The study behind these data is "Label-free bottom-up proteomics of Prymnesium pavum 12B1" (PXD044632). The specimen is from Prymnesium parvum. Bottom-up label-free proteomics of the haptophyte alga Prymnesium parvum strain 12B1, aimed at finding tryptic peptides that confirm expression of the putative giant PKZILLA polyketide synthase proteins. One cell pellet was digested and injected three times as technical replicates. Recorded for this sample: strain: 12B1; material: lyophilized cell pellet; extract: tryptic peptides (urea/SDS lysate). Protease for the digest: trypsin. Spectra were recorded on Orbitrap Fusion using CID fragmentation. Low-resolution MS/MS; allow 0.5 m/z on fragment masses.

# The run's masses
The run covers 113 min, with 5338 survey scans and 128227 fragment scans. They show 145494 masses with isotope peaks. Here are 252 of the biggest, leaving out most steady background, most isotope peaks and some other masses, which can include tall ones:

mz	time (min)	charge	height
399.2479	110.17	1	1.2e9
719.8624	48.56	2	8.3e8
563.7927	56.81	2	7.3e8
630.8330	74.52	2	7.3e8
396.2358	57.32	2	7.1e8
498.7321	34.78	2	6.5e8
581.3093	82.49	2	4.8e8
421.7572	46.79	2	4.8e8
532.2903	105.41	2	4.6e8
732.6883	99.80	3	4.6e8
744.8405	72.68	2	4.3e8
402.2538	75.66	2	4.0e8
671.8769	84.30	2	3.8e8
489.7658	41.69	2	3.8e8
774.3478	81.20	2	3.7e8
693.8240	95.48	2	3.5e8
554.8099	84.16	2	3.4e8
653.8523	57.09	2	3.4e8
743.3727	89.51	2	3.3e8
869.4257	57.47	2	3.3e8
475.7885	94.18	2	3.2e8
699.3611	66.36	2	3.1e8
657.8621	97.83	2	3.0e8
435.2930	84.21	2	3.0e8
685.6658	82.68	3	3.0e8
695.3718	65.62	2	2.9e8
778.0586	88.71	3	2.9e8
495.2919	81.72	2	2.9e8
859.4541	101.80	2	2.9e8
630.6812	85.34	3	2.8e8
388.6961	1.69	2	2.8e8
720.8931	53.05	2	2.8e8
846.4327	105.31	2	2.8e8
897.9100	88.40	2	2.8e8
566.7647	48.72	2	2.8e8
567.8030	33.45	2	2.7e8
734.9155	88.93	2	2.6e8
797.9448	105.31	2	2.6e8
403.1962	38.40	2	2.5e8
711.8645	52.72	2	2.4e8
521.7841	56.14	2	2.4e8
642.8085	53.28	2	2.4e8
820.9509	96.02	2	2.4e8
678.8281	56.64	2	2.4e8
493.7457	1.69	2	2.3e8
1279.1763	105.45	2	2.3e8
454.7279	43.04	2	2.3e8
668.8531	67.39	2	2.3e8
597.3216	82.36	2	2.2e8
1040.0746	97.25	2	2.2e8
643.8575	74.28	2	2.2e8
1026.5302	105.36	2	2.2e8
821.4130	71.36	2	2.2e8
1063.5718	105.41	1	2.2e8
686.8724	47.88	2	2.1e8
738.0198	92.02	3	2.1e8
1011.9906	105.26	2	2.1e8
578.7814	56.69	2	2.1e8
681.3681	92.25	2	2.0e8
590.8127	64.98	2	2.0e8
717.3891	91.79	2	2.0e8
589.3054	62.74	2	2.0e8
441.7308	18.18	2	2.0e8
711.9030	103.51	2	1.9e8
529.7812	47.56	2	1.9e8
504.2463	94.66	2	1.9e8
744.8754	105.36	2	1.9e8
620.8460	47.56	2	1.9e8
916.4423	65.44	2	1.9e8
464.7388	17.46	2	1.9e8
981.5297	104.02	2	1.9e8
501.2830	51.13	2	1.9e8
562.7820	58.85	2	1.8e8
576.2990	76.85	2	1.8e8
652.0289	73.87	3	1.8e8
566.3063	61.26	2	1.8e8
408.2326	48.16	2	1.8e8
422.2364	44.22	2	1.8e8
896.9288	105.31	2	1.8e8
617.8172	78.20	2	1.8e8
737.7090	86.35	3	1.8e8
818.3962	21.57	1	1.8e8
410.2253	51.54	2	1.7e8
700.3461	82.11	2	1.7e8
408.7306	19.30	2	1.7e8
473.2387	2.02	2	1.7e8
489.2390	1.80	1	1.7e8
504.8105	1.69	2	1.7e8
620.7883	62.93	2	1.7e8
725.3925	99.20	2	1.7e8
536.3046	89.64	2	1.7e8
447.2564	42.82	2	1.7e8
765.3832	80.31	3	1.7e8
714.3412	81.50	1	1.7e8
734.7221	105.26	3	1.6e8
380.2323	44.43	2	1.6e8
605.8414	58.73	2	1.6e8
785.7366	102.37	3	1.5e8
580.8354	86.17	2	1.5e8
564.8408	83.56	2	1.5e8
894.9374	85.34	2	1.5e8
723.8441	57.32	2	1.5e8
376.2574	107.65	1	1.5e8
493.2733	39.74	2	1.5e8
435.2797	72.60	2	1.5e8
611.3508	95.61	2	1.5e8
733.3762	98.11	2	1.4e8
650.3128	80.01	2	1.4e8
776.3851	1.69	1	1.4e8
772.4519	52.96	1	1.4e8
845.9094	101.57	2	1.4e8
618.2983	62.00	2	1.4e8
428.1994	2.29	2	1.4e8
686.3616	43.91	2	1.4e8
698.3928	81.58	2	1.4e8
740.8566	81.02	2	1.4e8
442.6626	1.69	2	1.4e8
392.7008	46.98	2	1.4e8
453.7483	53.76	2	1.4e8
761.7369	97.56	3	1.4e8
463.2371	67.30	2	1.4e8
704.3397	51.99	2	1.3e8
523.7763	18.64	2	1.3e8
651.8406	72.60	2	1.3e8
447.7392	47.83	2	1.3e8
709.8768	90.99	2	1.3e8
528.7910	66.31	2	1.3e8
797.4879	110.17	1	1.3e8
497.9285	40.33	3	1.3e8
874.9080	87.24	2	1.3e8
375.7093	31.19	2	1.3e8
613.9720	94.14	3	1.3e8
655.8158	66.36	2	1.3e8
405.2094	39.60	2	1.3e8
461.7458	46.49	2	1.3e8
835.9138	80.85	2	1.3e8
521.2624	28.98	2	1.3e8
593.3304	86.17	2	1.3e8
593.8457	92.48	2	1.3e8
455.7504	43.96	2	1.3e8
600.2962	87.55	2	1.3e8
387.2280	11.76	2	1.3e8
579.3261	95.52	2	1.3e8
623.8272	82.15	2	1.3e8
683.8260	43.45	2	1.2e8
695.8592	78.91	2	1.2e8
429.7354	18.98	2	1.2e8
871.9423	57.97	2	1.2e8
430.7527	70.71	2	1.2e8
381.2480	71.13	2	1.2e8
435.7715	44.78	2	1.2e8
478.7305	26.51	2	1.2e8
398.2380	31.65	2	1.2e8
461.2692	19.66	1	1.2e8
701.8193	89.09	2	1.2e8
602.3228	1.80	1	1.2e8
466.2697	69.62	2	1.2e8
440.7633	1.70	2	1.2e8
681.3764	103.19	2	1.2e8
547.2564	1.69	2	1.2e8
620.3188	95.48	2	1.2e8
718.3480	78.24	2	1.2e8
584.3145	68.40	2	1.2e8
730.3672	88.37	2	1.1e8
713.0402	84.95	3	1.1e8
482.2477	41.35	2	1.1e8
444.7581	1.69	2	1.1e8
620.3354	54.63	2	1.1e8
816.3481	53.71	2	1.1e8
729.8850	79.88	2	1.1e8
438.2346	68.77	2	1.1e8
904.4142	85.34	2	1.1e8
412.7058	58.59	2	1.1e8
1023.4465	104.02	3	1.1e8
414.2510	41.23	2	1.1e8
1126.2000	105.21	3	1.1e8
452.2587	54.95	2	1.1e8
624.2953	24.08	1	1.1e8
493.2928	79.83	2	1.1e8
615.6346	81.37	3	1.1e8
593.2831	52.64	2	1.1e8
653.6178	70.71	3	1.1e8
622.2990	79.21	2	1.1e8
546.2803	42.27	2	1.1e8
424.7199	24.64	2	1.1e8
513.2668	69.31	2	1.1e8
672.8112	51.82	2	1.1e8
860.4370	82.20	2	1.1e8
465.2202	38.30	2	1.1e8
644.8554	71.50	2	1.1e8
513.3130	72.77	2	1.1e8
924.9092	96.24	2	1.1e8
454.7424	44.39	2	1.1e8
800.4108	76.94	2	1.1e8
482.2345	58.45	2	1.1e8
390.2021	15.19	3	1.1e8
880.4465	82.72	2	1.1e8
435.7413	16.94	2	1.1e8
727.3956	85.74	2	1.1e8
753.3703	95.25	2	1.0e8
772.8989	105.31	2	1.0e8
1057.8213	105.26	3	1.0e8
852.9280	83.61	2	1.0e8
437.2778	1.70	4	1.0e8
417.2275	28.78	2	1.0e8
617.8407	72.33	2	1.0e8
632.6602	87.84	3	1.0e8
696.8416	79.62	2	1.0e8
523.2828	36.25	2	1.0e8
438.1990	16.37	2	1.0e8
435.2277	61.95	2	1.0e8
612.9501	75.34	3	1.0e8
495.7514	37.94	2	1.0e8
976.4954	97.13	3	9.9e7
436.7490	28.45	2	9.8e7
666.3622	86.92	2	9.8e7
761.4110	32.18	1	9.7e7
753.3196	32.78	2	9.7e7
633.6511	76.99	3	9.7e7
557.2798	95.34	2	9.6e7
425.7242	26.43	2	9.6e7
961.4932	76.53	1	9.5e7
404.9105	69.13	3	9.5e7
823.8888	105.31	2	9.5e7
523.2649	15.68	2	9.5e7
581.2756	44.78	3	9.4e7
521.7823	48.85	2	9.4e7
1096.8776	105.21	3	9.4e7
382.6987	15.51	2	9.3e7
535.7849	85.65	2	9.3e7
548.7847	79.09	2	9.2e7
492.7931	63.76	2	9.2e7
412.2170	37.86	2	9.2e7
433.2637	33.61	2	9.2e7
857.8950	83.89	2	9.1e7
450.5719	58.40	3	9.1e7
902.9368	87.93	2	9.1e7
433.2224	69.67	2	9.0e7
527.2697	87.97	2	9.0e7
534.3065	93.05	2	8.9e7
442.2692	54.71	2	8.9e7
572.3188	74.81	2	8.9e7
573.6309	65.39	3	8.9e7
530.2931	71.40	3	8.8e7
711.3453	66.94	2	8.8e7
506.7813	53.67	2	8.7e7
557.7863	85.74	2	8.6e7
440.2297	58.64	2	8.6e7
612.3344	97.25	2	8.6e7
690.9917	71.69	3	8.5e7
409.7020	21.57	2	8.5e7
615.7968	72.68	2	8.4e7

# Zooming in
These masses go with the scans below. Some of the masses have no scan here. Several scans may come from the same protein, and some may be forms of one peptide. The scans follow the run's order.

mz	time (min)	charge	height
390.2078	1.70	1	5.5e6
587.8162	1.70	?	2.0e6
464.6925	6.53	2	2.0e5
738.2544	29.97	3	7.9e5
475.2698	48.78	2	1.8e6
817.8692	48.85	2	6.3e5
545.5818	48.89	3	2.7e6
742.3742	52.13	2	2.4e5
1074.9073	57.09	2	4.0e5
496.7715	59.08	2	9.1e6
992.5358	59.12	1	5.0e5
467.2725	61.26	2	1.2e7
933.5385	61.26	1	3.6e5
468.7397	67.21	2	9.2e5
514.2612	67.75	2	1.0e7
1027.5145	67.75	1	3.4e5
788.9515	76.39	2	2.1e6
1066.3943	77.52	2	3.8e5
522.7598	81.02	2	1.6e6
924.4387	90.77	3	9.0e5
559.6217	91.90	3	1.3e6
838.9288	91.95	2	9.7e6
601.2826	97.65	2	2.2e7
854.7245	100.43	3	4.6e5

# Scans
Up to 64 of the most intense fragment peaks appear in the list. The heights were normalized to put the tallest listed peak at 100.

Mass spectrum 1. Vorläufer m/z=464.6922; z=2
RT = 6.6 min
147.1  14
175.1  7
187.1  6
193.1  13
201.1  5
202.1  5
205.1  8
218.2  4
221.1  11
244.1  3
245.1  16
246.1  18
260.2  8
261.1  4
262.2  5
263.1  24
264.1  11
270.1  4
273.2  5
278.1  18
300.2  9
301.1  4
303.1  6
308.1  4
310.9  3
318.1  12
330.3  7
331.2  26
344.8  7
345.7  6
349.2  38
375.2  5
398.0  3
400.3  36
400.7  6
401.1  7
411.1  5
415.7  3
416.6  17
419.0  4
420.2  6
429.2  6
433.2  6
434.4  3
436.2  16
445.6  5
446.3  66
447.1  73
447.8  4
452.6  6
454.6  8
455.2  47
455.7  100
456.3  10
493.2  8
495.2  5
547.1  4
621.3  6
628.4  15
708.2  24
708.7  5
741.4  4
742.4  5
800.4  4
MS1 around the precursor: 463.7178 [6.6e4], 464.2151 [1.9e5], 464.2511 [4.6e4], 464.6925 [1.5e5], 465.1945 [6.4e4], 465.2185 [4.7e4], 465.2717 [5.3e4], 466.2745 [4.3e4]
Candidate: GYSGAGC[Carbamidomethyl]EK
Match confidence: 0.95
Identified fragments: y1 at 147.1, a2 at 193.1, b2 at 221.1, b3 at 308.1, y3 or b5 at 436.2, parent-18^2 at 455.7, y4 or b6 at 493.2, y6 at 621.3, y7 at 708.2

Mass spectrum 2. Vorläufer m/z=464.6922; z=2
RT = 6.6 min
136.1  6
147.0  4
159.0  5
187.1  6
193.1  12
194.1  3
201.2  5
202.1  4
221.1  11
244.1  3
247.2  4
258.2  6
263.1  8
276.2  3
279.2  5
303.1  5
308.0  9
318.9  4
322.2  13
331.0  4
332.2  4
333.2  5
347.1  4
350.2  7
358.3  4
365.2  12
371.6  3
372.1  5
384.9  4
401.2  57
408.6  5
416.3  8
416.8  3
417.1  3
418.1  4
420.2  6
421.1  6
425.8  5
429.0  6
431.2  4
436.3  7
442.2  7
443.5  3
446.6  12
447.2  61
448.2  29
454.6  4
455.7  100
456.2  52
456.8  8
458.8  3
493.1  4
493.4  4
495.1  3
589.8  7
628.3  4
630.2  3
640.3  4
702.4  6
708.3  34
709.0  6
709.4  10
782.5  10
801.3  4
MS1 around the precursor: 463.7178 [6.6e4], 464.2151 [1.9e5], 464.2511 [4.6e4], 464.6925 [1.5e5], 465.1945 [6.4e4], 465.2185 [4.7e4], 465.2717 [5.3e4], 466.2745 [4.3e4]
The same precursor as scan 1 and at about the same time. Shared peaks include scan 1's b2, b3 and y7.
Candidate: GYSGAGC[Carbamidomethyl]EK
Match confidence: 0.99
Identified fragments: immonium Y at 136.1, a2 at 193.1, b2 at 221.1, y2-18 at 258.2, y2 at 276.2, b3 at 308.0, b4-18 at 347.1, b4 at 365.2, parent-18^2 at 455.7, y7 at 708.3, b8 at 782.5

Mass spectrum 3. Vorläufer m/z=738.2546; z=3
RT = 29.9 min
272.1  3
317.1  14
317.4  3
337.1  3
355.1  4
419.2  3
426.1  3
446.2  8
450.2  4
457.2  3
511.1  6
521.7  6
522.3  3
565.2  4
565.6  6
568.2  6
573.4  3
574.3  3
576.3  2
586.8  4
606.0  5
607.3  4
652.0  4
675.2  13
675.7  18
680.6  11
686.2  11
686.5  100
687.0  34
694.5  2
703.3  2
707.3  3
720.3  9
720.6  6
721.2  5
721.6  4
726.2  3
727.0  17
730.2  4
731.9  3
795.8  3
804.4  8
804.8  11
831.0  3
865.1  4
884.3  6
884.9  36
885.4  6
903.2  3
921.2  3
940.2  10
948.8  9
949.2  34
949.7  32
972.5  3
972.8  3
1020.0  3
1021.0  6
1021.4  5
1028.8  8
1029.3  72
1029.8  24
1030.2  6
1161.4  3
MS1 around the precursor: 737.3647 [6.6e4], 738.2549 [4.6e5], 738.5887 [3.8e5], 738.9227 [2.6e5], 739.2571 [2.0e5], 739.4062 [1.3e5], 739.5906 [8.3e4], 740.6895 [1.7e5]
Candidate: GVC[Carbamidomethyl]EC[Carbamidomethyl]EEGYSGDDC[Carbamidomethyl]SHHSQ
Match confidence: 0.90
Identified fragments: b3 at 317.1, b4 at 446.2, y9^2 at 521.7, y10^2 at 565.2, y12^2 at 675.7, y17^3 at 686.5, y14^2 at 804.4, y15^2 at 884.3, b8-18 at 903.2, b8 at 921.2, y16-18^2 or y16-17^2 at 940.2, y16^2 at 949.2, y17^2 at 1029.3

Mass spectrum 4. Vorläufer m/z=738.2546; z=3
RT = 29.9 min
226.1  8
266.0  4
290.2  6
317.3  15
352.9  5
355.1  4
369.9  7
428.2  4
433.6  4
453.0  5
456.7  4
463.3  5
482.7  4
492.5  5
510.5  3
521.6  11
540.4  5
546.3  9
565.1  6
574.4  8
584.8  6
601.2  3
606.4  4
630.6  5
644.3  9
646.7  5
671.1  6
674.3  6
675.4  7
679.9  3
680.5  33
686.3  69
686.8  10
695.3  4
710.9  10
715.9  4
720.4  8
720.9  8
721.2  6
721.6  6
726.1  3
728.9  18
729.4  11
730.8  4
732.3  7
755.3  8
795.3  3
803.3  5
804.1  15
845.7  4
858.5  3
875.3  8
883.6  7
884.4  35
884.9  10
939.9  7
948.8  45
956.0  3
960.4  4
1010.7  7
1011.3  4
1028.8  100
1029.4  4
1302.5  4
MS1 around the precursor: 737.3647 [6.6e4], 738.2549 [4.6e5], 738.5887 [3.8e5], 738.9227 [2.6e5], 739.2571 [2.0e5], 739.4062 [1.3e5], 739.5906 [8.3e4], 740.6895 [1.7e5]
The same precursor as scan 3 and at about the same time. Shared peaks include scan 3's b3, y9^2, y10^2, y12^2, y14^2, y15^2, y16^2 and y17^3.
Candidate: GVC[Carbamidomethyl]EC[Carbamidomethyl]EEGYSGDDC[Carbamidomethyl]SHHSQ
Match confidence: 0.99
Identified fragments: b3 at 317.3, b4-18 at 428.2, y9^2 at 521.6, y10^2 at 565.1, y11^2 at 646.7, y12^2 at 675.4, y17-18^3 at 680.5, y17^3 at 686.3, y6 at 755.3, y14^2 at 804.1, y15^2 at 884.4, y16^2 at 948.8, y17^2 at 1028.8

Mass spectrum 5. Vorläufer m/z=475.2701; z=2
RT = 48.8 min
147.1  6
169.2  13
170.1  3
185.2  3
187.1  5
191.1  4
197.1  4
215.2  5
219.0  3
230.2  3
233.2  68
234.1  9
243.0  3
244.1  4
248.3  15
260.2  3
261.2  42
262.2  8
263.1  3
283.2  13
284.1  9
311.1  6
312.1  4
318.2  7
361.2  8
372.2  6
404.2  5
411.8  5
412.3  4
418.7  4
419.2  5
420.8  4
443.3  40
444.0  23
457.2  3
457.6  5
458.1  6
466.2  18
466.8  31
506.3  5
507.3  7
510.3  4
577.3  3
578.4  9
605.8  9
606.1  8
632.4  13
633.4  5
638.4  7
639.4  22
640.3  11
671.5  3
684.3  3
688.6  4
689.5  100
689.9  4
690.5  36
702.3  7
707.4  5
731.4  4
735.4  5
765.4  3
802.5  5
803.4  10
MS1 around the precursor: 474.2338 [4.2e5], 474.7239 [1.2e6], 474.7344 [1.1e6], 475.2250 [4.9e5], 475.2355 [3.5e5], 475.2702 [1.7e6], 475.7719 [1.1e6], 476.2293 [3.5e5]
Candidate: M[Oxidation]LGGTLITK
Match confidence: 0.99
Identified fragments: y1 at 147.1, y2-18 at 230.2, a2 at 233.2, y2 at 248.3, b2 at 261.2, b3 at 318.2, y3 at 361.2, parent-18^2 at 466.8, y6 at 632.4, y6 isotope at 633.4, y7-18 at 671.5, y7 at 689.5, y8 at 802.5, b8 at 803.4

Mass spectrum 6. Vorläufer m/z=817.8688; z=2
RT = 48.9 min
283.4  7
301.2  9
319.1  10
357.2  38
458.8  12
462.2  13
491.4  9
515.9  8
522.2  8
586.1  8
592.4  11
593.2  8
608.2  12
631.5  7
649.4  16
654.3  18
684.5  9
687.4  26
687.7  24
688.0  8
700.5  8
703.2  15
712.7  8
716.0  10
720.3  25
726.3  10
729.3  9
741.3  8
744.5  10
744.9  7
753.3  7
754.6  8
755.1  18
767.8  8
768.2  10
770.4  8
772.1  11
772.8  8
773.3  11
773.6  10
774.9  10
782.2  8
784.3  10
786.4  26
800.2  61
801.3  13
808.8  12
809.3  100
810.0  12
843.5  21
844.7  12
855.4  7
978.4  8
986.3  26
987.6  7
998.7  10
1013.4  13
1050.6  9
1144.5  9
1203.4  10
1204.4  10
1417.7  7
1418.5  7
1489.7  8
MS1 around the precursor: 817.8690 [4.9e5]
Candidate: FNGLEC[Carbamidomethyl]AGHGTC[Carbamidomethyl]IAK
Match confidence: 0.99
Identified fragments: b3-18 at 301.2, b3 at 319.1, y4 at 491.4, b10^2 at 522.2, y5 at 592.4, y6-18 at 631.5, y6 at 649.4, y13^2 at 687.4, y14^2 at 744.5, y7 at 786.4, parent-18^2 at 809.3, y8 at 843.5, b9 at 986.3, b11 at 1144.5, b13 at 1417.7, b13 isotope at 1418.5

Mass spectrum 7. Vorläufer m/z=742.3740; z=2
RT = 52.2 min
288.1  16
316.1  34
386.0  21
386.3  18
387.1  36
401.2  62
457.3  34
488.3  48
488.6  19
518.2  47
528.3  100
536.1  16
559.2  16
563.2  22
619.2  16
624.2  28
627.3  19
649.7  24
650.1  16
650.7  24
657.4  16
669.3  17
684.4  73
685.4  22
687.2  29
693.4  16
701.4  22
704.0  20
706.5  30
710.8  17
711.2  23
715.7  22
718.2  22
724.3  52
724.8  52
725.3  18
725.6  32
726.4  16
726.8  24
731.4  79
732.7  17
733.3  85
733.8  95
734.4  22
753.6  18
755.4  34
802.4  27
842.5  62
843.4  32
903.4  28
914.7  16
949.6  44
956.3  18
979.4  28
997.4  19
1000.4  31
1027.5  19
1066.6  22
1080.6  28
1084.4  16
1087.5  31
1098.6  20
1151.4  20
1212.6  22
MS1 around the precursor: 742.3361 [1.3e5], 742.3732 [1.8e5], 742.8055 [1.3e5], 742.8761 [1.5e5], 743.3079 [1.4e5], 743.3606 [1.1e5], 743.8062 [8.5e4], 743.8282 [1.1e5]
Candidate: APDLSSASAGVAANPR
Match confidence: 0.99
Identified fragments: y3 at 386.3, y4 at 457.3, y5 at 528.3, b7-18 at 624.2, y6 at 627.3, y7 at 684.4, y7 isotope at 685.4, a8 at 701.4, parent-18^2 at 733.3, y8 at 755.4, y9 at 842.5, y9 isotope at 843.4, b11 at 956.3, y11 at 1000.4, b12 at 1027.5, b13-18 at 1080.6, y12 at 1087.5, b13 at 1098.6, b14 at 1212.6

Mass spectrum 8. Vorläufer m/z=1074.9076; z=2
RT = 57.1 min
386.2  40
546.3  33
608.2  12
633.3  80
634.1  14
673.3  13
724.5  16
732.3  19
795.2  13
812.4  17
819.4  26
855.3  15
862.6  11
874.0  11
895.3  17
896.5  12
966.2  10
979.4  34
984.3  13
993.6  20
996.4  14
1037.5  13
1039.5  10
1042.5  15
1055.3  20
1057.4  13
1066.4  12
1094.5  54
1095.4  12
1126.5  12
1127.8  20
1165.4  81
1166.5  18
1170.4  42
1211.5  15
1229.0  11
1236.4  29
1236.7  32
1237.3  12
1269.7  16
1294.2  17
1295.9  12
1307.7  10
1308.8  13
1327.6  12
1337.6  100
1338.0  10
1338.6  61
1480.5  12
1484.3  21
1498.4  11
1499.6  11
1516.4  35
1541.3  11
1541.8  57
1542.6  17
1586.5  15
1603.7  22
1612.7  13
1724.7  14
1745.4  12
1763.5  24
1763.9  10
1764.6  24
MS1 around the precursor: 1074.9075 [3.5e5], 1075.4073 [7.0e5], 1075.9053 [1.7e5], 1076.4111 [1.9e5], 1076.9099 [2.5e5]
Candidate: C[Carbamidomethyl]SC[Carbamidomethyl]EAGFTAADC[Carbamidomethyl]SVSC[Carbamidomethyl]PNR
Match confidence: 0.99
Identified fragments: y3 at 386.2, y4 at 546.3, b5 at 608.2, y5 at 633.3, y6 at 732.3, b7 at 812.4, y7 at 819.4, b8-18 at 895.3, b9-18 at 966.2, y8 at 979.4, b9 at 984.3, b10-18 at 1037.5, b10 at 1055.3, y9 at 1094.5, y9 isotope at 1095.4, y10 at 1165.4, y10 isotope at 1166.5, b11 at 1170.4, y11 at 1236.7, y12 at 1337.6, b14-18 at 1498.4, b14 at 1516.4, y14 at 1541.8, y14 isotope at 1542.6, b15 at 1603.7, y15 at 1612.7, y16-17 at 1724.7, b16 at 1763.5

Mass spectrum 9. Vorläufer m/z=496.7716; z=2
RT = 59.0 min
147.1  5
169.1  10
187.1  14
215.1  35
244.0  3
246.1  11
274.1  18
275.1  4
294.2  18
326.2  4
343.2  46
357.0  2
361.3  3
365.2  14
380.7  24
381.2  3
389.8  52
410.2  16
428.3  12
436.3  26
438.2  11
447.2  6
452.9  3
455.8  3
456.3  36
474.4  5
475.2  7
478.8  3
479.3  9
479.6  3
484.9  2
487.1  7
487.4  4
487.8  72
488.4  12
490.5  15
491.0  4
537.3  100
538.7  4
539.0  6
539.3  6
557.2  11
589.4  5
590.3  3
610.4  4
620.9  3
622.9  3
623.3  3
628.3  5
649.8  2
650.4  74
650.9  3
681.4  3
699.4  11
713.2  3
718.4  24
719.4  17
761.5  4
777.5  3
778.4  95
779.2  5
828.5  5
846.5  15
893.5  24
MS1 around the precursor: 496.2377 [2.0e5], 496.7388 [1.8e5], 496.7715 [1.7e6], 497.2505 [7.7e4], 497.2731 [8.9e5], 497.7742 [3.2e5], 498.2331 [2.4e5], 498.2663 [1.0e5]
Candidate: VDQITAAFK
Match confidence: 0.99
Identified fragments: y1 at 147.1, a2 at 187.1, b2 at 215.1, y2 at 294.2, b3-17 at 326.2, b3 at 343.2, y3 at 365.2, y7-18^2 at 380.7, y7^2 at 389.8, a4 at 428.3, y4 at 436.3, b4-18 at 438.2, b4 at 456.3, parent-18^2 at 487.8, y5 at 537.3, b5-18 at 539.3, b5 at 557.2, b6-18 at 610.4, b6 at 628.3, y6 at 650.4, b7-18 at 681.4, b7 at 699.4, y7 at 778.4, y7 isotope at 779.2, b8-18 at 828.5, b8 at 846.5, y8 at 893.5

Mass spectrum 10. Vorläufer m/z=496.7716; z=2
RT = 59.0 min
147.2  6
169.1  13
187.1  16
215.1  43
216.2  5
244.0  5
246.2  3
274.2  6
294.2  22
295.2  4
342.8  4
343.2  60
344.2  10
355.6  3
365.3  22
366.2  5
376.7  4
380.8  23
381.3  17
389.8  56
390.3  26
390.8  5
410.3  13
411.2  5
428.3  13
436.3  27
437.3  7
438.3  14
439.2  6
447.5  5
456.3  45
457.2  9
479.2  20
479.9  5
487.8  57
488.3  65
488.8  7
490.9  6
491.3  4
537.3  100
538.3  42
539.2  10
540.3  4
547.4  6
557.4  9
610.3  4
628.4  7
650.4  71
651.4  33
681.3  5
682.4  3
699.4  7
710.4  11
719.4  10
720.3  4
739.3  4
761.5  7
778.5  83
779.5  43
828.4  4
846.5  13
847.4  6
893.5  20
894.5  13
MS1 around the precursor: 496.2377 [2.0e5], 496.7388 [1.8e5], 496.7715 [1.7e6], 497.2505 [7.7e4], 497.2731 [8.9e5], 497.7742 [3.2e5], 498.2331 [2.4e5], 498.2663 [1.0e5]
Same precursor as scan 9 and at about the same time. Shared peaks include scan 9's y2, y3, y4, y5, y6, y7, y7^2 and y8.
Candidate: VDQITAAFK
Match confidence: 0.99
Identified fragments: y1 at 147.2, a2 at 187.1, b2 at 215.1, y2 at 294.2, b3 at 343.2, y3 at 365.3, y3 isotope at 366.2, y7-18^2 at 380.8, y7^2 at 389.8, a4 at 428.3, y4 at 436.3, y4 isotope at 437.3, b4-18 at 438.3, b4 at 456.3, b4 isotope at 457.2, parent-18^2 at 487.8, y5 at 537.3, y5 isotope at 538.3, b5 at 557.4, b6-18 at 610.3, b6 at 628.4, y6 at 650.4, y6 isotope at 651.4, b7-18 at 681.3, b7 at 699.4, y7-17 at 761.5, y7 at 778.5, y7 isotope at 779.5, b8-18 at 828.4, b8 at 846.5, b8 isotope at 847.4, y8 at 893.5, y8 isotope at 894.5

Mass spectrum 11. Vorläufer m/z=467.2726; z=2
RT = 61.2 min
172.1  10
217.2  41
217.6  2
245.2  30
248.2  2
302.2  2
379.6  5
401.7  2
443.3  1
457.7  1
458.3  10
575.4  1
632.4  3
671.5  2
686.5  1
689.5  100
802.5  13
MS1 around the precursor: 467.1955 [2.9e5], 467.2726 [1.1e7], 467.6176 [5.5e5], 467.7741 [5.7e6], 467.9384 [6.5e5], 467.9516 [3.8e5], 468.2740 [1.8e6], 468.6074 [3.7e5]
Relative to scan 5, this peptide measures about 16.00 Da lighter. Shared peaks include that scan's y2, y6, y7 and y8. Moved by the same mass: scan 5's b2 to 245.2, b3 to 302.2.
Candidate: MLGGTLITK
Match confidence: 0.99
Identified fragments: a2 at 217.2, b2 at 245.2, y2 at 248.2, b3 at 302.2, parent-18^2 at 458.3, y6 at 632.4, y7-18 at 671.5, b7 at 686.5, y7 at 689.5, y8 at 802.5

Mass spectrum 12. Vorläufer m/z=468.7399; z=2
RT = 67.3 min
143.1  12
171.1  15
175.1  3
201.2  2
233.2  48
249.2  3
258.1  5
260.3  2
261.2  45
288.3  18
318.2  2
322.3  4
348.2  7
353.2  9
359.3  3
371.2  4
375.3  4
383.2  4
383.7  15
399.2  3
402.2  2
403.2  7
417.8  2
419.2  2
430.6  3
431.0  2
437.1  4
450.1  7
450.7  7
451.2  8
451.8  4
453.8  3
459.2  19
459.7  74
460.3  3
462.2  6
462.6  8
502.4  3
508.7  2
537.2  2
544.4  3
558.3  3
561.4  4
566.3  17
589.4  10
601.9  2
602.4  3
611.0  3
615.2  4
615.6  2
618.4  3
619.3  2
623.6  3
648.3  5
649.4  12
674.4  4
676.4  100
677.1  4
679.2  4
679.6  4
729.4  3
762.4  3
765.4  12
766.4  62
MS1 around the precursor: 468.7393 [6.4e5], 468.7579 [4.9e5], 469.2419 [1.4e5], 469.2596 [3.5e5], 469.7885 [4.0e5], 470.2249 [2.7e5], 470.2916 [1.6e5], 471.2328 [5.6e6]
Candidate: AVSIEDFR
Match confidence: 0.99
Identified fragments: a2 at 143.1, b2 at 171.1, y1 at 175.1, b3 at 258.1, y2 at 322.3, b4-18 at 353.2, b4 at 371.2, y6^2 at 383.7, y3-18 at 419.2, parent-18^2 at 459.7, y4 at 566.3, b7 at 762.4, y6 at 766.4

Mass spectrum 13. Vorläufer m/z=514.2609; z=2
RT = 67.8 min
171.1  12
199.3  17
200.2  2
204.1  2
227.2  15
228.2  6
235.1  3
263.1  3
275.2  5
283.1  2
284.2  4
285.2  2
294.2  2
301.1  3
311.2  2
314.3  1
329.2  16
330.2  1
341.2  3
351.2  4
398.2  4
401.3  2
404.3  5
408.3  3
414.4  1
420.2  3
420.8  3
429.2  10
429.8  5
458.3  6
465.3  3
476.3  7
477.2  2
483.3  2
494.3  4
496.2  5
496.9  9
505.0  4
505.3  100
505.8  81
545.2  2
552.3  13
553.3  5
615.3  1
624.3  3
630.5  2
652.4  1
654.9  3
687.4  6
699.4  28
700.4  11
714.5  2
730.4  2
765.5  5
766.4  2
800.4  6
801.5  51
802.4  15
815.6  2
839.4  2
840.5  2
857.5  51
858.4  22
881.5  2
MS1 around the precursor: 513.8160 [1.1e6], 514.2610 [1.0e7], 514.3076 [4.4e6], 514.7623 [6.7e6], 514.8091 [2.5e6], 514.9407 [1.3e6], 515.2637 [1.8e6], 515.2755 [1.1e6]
Candidate: GLGTFSNGFK
Match confidence: 0.99
Identified fragments: b2 at 171.1, b3 at 228.2, y2 at 294.2, b4-18 at 311.2, b4 at 329.2, y3 at 351.2, y8^2 at 429.2, b5-18 at 458.3, y4 at 465.3, b5 at 476.3, b5 isotope at 477.2, parent-18^2 at 505.3, y5 at 552.3, y5 isotope at 553.3, y6 at 699.4, y6 isotope at 700.4, y7 at 800.4, y8 at 857.5, y8 isotope at 858.4, b9 at 881.5

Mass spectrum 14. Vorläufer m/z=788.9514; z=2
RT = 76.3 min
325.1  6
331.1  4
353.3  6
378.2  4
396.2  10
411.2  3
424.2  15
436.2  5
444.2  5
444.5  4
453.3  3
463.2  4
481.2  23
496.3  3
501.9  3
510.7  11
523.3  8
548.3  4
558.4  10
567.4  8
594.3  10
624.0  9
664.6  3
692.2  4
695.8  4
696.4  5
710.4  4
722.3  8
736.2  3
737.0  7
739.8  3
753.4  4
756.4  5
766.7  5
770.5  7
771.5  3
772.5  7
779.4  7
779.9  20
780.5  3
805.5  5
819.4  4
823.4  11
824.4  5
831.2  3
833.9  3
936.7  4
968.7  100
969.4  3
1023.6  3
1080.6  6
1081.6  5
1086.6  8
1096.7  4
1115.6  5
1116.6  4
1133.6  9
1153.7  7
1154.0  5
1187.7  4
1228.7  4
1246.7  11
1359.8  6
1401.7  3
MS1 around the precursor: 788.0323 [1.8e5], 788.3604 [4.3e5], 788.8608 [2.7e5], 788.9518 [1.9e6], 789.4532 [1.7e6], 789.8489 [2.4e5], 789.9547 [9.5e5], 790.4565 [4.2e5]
Candidate: [Gln->pyro-Glu]-QSGPAGKPVNTLLLAK
Match confidence: 0.99
Identified fragments: a4 at 325.1, y3 at 331.1, b4 at 353.3, a5 at 396.2, b5 at 424.2, a6 at 453.3, b6-18 at 463.2, b6 at 481.2, b11^2 at 510.7, b12-18^2 at 558.4, b13^2 at 624.0, y7 at 772.5, parent-18^2 at 779.9, b9 at 805.5, y9 at 968.7, y10 at 1096.7, b12-18 at 1115.6, b12 at 1133.6, y11 at 1153.7, b13-18 at 1228.7, b13 at 1246.7, b14 at 1359.8

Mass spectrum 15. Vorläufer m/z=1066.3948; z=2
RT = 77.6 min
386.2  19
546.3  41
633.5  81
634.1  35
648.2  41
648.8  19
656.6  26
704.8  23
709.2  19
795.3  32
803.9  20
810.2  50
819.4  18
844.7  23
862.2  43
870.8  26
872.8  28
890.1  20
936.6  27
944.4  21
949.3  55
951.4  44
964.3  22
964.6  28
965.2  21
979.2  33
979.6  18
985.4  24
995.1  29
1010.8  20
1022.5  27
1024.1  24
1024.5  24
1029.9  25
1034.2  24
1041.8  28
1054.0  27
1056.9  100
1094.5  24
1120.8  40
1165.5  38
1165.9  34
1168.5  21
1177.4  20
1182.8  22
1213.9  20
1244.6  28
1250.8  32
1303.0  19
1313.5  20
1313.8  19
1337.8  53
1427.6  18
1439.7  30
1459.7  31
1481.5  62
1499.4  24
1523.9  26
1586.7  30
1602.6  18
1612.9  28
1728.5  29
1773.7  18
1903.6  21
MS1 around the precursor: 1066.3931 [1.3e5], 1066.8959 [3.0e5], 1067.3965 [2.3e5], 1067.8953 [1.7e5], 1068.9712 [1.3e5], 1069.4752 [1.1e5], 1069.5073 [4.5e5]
Against scan 8, the neutral mass is about 17.03 Da lighter. Shared peaks include that scan's y4, y5, y7, y8, y9, y10, y12 and y15. Moved by the same mass: scan 8's b7 to 795.3, b14 to 1499.4, b15 to 1586.7.
Candidate: C[Pyro-carbamidomethyl]SC[Carbamidomethyl]EAGFTAADC[Carbamidomethyl]SVSC[Carbamidomethyl]PNR
Match confidence: 0.90
Identified fragments: y3 at 386.2, y4 at 546.3, y5 at 633.5, b6 at 648.2, b7 at 795.3, y7 at 819.4, y17^2 at 951.4, y8 at 979.2, y18^2 at 995.1, y9 at 1094.5, y10 at 1165.5, b12 at 1313.5, y12 at 1337.8, b14-18 at 1481.5, b14 at 1499.4, b15 at 1586.7, y15 at 1612.9

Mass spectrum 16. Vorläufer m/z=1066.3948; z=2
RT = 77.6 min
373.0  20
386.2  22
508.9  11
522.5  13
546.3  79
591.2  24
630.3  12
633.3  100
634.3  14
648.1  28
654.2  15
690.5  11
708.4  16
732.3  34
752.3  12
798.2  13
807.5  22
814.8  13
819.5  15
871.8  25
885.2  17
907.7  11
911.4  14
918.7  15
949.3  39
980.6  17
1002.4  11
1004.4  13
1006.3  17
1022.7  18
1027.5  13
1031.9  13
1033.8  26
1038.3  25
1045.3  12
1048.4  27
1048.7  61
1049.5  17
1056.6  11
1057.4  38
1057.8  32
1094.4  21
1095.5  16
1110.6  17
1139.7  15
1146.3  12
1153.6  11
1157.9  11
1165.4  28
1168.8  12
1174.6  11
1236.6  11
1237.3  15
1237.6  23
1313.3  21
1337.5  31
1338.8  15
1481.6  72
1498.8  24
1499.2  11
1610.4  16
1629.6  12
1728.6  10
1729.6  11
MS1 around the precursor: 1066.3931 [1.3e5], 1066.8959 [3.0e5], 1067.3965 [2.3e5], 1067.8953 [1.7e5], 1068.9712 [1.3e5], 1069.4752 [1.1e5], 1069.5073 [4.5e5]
Same precursor as scan 15 and at about the same time. The peaks in common include scan 15's b12, y3, y4, y5, y7, y9, y10 and y12.
Candidate: C[Pyro-carbamidomethyl]SC[Carbamidomethyl]EAGFTAADC[Carbamidomethyl]SVSC[Carbamidomethyl]PNR
Match confidence: 0.70
Identified fragments: b3-18 at 373.0, y3 at 386.2, y4 at 546.3, b5 at 591.2, y5 at 633.3, y5 isotope at 634.3, b6 at 648.1, y6 at 732.3, y7 at 819.5, b9-18 at 949.3, b10 at 1038.3, parent-18^2 at 1057.4, y9 at 1094.4, y9 isotope at 1095.5, y10 at 1165.4, y11 at 1236.6, b12 at 1313.3, y12 at 1337.5, b16-18 at 1728.6, b16-18 isotope at 1729.6

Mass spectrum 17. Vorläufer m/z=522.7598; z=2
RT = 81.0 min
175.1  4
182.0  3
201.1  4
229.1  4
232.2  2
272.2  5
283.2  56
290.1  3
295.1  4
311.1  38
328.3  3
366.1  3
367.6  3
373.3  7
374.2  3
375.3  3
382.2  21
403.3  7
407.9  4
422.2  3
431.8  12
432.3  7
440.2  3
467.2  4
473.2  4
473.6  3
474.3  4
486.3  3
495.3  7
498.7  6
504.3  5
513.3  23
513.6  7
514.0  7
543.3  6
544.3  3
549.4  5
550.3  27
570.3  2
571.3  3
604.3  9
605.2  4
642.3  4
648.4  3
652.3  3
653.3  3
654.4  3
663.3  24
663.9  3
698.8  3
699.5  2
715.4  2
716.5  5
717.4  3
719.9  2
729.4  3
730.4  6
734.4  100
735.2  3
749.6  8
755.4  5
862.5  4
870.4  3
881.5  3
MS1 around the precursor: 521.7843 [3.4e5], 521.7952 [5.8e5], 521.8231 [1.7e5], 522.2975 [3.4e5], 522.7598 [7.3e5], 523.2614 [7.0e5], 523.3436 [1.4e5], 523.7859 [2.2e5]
Candidate: YFAIM[Oxidation]LDR
Match confidence: 0.99
Identified fragments: y1 at 175.1, y2-18 at 272.2, a2 at 283.2, y2 at 290.1, b2 at 311.1, b3 at 382.2, y3 at 403.3, b4 at 495.3, y4 at 550.3, b5 at 642.3, y5 at 663.3, y6-18 at 716.5, y6 at 734.4, b6 at 755.4, b7 at 870.4, y7 at 881.5

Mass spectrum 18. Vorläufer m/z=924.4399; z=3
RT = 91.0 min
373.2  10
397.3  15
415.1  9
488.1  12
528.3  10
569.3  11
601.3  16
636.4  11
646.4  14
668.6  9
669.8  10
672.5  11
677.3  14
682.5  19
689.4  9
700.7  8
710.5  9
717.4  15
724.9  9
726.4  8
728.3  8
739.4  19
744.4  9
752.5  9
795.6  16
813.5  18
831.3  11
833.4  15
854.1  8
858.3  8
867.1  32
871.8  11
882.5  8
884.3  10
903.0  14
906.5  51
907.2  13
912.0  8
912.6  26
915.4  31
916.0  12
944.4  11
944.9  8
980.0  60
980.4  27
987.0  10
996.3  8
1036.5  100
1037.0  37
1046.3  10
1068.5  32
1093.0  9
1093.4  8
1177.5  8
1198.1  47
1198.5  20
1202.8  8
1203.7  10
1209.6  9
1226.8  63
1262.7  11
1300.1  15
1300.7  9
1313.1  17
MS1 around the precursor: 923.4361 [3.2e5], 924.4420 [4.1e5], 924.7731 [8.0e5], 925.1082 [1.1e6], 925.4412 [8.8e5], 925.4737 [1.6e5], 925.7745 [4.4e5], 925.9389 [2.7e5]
Candidate: ATM[Oxidation]GPLIIAC[Carbamidomethyl]SEGGTSIEDLAASHPEK
Match confidence: 0.99
Identified fragments: y3 at 373.2, b6-18 at 569.3, b7-18 at 682.5, y7 at 739.4, b8 at 813.5, y25^3 at 867.1, b9 at 884.3, b18^2 at 903.0, y18^2 at 944.4, y19^2 at 980.0, y20^2 at 1036.5, y21^2 at 1093.0, y23^2 at 1198.1, y11 at 1209.6, y24^2 at 1226.8, y25^2 at 1300.1, b26^2 at 1313.1

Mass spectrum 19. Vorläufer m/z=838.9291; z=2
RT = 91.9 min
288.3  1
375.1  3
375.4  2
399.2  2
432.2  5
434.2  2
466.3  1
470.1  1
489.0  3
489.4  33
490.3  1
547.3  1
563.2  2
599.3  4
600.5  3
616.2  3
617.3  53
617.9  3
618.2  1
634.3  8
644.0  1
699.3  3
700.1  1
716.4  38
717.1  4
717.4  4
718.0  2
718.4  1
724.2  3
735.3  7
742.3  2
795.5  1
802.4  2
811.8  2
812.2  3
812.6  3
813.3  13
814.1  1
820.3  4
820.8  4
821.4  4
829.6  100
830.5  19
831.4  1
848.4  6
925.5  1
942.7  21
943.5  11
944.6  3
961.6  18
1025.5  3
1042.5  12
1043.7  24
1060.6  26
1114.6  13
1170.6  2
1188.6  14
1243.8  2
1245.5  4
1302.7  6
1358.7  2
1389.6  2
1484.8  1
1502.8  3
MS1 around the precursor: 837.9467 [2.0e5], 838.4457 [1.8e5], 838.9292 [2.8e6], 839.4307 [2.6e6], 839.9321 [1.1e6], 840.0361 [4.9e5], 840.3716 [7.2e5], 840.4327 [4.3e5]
Candidate: GFNDEATILVQGGSLR
Match confidence: 0.99
Identified fragments: y2 at 288.3, y3 at 375.1, y4 at 432.2, b4 at 434.2, y5 at 489.4, y5 isotope at 490.3, y6-18 at 599.3, b6-18 at 616.2, y6 at 617.3, b6 at 634.3, y7-17 at 699.3, y7 at 716.4, b7 at 735.3, y8-17 at 812.6, y8 at 829.6, y8 isotope at 830.5, b8 at 848.4, y9 at 942.7, b9 at 961.6, b10-18 at 1042.5, y10 at 1043.7, b10 at 1060.6, y11 at 1114.6, b11-18 at 1170.6, b11 at 1188.6, b12 at 1245.5, b13 at 1302.7, b14 at 1389.6, b15-18 at 1484.8, b15 at 1502.8

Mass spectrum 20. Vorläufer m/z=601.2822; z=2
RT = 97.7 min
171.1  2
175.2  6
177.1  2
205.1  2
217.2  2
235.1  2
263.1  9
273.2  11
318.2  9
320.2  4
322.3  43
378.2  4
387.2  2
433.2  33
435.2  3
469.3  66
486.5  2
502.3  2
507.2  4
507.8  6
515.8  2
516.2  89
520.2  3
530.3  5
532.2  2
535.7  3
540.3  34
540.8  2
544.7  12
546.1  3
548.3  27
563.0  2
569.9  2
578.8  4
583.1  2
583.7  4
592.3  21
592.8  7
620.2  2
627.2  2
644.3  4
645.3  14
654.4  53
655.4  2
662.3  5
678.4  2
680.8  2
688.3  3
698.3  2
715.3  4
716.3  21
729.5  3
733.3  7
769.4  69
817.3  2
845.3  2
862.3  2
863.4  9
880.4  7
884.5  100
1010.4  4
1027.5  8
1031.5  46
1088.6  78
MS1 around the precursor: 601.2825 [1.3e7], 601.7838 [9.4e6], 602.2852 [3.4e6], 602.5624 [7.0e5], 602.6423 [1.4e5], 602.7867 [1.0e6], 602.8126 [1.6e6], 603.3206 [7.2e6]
Candidate: IGFDDNAFFR
Match confidence: 0.99
Identified fragments: b2 at 171.1, y1 at 175.2, b3 at 318.2, y2 at 322.3, b4 at 433.2, y3 at 469.3, y8^2 at 516.2, b5-18 at 530.3, y4 at 540.3, y9^2 at 544.7, b5 at 548.3, parent-18^2 at 592.3, b6-18 at 644.3, b6-17 at 645.3, y5 at 654.4, y5 isotope at 655.4, b6 at 662.3, b7-18 at 715.3, b7-17 at 716.3, b7 at 733.3, y6 at 769.4, b8-17 at 863.4, b8 at 880.4, y7 at 884.5, b9-17 at 1010.4, b9 at 1027.5, y8 at 1031.5, y9 at 1088.6

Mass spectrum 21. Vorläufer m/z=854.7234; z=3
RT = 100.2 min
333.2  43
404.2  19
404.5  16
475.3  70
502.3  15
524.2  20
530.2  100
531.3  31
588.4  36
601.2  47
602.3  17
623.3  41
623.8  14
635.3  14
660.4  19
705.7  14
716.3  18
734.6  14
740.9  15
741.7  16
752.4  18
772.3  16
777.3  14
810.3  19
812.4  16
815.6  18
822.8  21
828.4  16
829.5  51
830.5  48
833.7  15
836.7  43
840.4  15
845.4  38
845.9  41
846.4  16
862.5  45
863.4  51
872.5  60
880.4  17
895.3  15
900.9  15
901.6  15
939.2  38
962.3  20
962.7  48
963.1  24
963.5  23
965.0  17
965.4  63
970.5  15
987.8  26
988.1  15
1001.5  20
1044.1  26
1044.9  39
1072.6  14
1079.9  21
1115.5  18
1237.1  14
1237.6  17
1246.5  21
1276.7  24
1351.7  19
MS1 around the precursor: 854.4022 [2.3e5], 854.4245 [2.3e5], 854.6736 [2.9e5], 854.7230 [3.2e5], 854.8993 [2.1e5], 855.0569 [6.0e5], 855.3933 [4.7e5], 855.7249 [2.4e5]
Candidate: DC[Carbamidomethyl]TM[Oxidation]VEVNPLAEDAEGNLIAADAK
Match confidence: 0.99
Identified fragments: y3 at 333.2, y4 at 404.2, y5 at 475.3, b4 at 524.2, y6 at 588.4, b5 at 623.3, b6 at 752.4, b14-18^2 at 772.3, y8 at 815.6, b15^2 at 845.9, y9 at 872.5, b8 at 965.4, y19^2 at 970.5, b18^2 at 988.1, y10 at 1001.5, b19^2 at 1044.9, y11 at 1072.6, b20^2 at 1079.9, b21^2 at 1115.5, b11 at 1246.5

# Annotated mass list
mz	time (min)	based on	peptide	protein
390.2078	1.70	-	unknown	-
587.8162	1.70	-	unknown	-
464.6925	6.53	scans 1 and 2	GYSGAGC[Carbamidomethyl]EK	EGF-like domain-containing protein (A0AB34IZL3)
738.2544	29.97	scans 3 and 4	GVC[Carbamidomethyl]EC[Carbamidomethyl]EEGYSGDDC[Carbamidomethyl]SHHSQ	EGF-like domain-containing protein (A0AB34IZL3)
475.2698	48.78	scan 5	M[Oxidation]LGGTLITK	Succinate--CoA ligase [ADP-forming] subunit beta, mitochondrial (A0AB34IL53)
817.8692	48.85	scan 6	FNGLEC[Carbamidomethyl]AGHGTC[Carbamidomethyl]IAK	EGF-like domain-containing protein (A0AB34IZL3)
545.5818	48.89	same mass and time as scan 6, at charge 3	FNGLEC[Carbamidomethyl]AGHGTC[Carbamidomethyl]IAK	EGF-like domain-containing protein (A0AB34IZL3)
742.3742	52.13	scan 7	APDLSSASAGVAANPR	SH3 domain-containing protein (A0AB34K077)
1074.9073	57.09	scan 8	C[Carbamidomethyl]SC[Carbamidomethyl]EAGFTAADC[Carbamidomethyl]SVSC[Carbamidomethyl]PNR	EGF-like domain-containing protein (A0AB34IZL3)
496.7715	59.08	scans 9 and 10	VDQITAAFK	Succinate--CoA ligase [ADP-forming] subunit beta, mitochondrial (A0AB34IL53)
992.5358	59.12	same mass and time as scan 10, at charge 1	VDQITAAFK	Succinate--CoA ligase [ADP-forming] subunit beta, mitochondrial (A0AB34IL53)
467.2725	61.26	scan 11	MLGGTLITK	Succinate--CoA ligase [ADP-forming] subunit beta, mitochondrial (A0AB34IL53)
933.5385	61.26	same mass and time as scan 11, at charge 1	MLGGTLITK	Succinate--CoA ligase [ADP-forming] subunit beta, mitochondrial (A0AB34IL53)
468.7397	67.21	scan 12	AVSIEDFR	SH3 domain-containing protein (A0AB34K077)
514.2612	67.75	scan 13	GLGTFSNGFK	Succinate--CoA ligase [ADP-forming] subunit beta, mitochondrial (A0AB34IL53)
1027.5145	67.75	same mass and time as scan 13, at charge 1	GLGTFSNGFK	Succinate--CoA ligase [ADP-forming] subunit beta, mitochondrial (A0AB34IL53)
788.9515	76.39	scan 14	[Gln->pyro-Glu]-QSGPAGKPVNTLLLAK	Succinate--CoA ligase [ADP-forming] subunit beta, mitochondrial (A0AB34IL53)
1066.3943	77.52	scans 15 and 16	C[Pyro-carbamidomethyl]SC[Carbamidomethyl]EAGFTAADC[Carbamidomethyl]SVSC[Carbamidomethyl]PNR	EGF-like domain-containing protein (A0AB34IZL3)
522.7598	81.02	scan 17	YFAIM[Oxidation]LDR	Succinate--CoA ligase [ADP-forming] subunit beta, mitochondrial (A0AB34IL53)
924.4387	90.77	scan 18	ATM[Oxidation]GPLIIAC[Carbamidomethyl]SEGGTSIEDLAASHPEK	Succinate--CoA ligase [ADP-forming] subunit beta, mitochondrial (A0AB34IL53)
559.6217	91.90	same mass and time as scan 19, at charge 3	GFNDEATILVQGGSLR	Uncharacterized protein (A0AB34J8D8)
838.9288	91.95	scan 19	GFNDEATILVQGGSLR	Uncharacterized protein (A0AB34J8D8)
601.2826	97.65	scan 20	IGFDDNAFFR	Succinate--CoA ligase [ADP-forming] subunit beta, mitochondrial (A0AB34IL53)
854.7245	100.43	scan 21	DC[Carbamidomethyl]TM[Oxidation]VEVNPLAEDAEGNLIAADAK	Succinate--CoA ligase [ADP-forming] subunit beta, mitochondrial (A0AB34IL53)

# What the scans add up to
- Scans 1, 2, 3, 4, 6, 8 and 15: 4 peptides of EGF-like domain-containing protein (AB1Y20_006974, A0AB34IZL3). These scans cover residues 32-46, 661-669, 697-715 and 732-750 of its 757 residues. Scan 16 may belong here too.
- Scans 5, 9, 10, 11, 13, 14, 17, 18, 20 and 21: 8 peptides of Succinate--CoA ligase [ADP-forming] subunit beta, mitochondrial (AB1Y20_012621, A0AB34IL53). These scans cover residues 73-82, 100-124, 133-167, 215-248 and 318-326 of its 408 residues.
- Scans 7 and 12: 2 peptides of SH3 domain-containing protein (AB1Y20_015036, A0AB34K077). These scans cover residues 1084-1091 and 1256-1271 of its 1420 residues.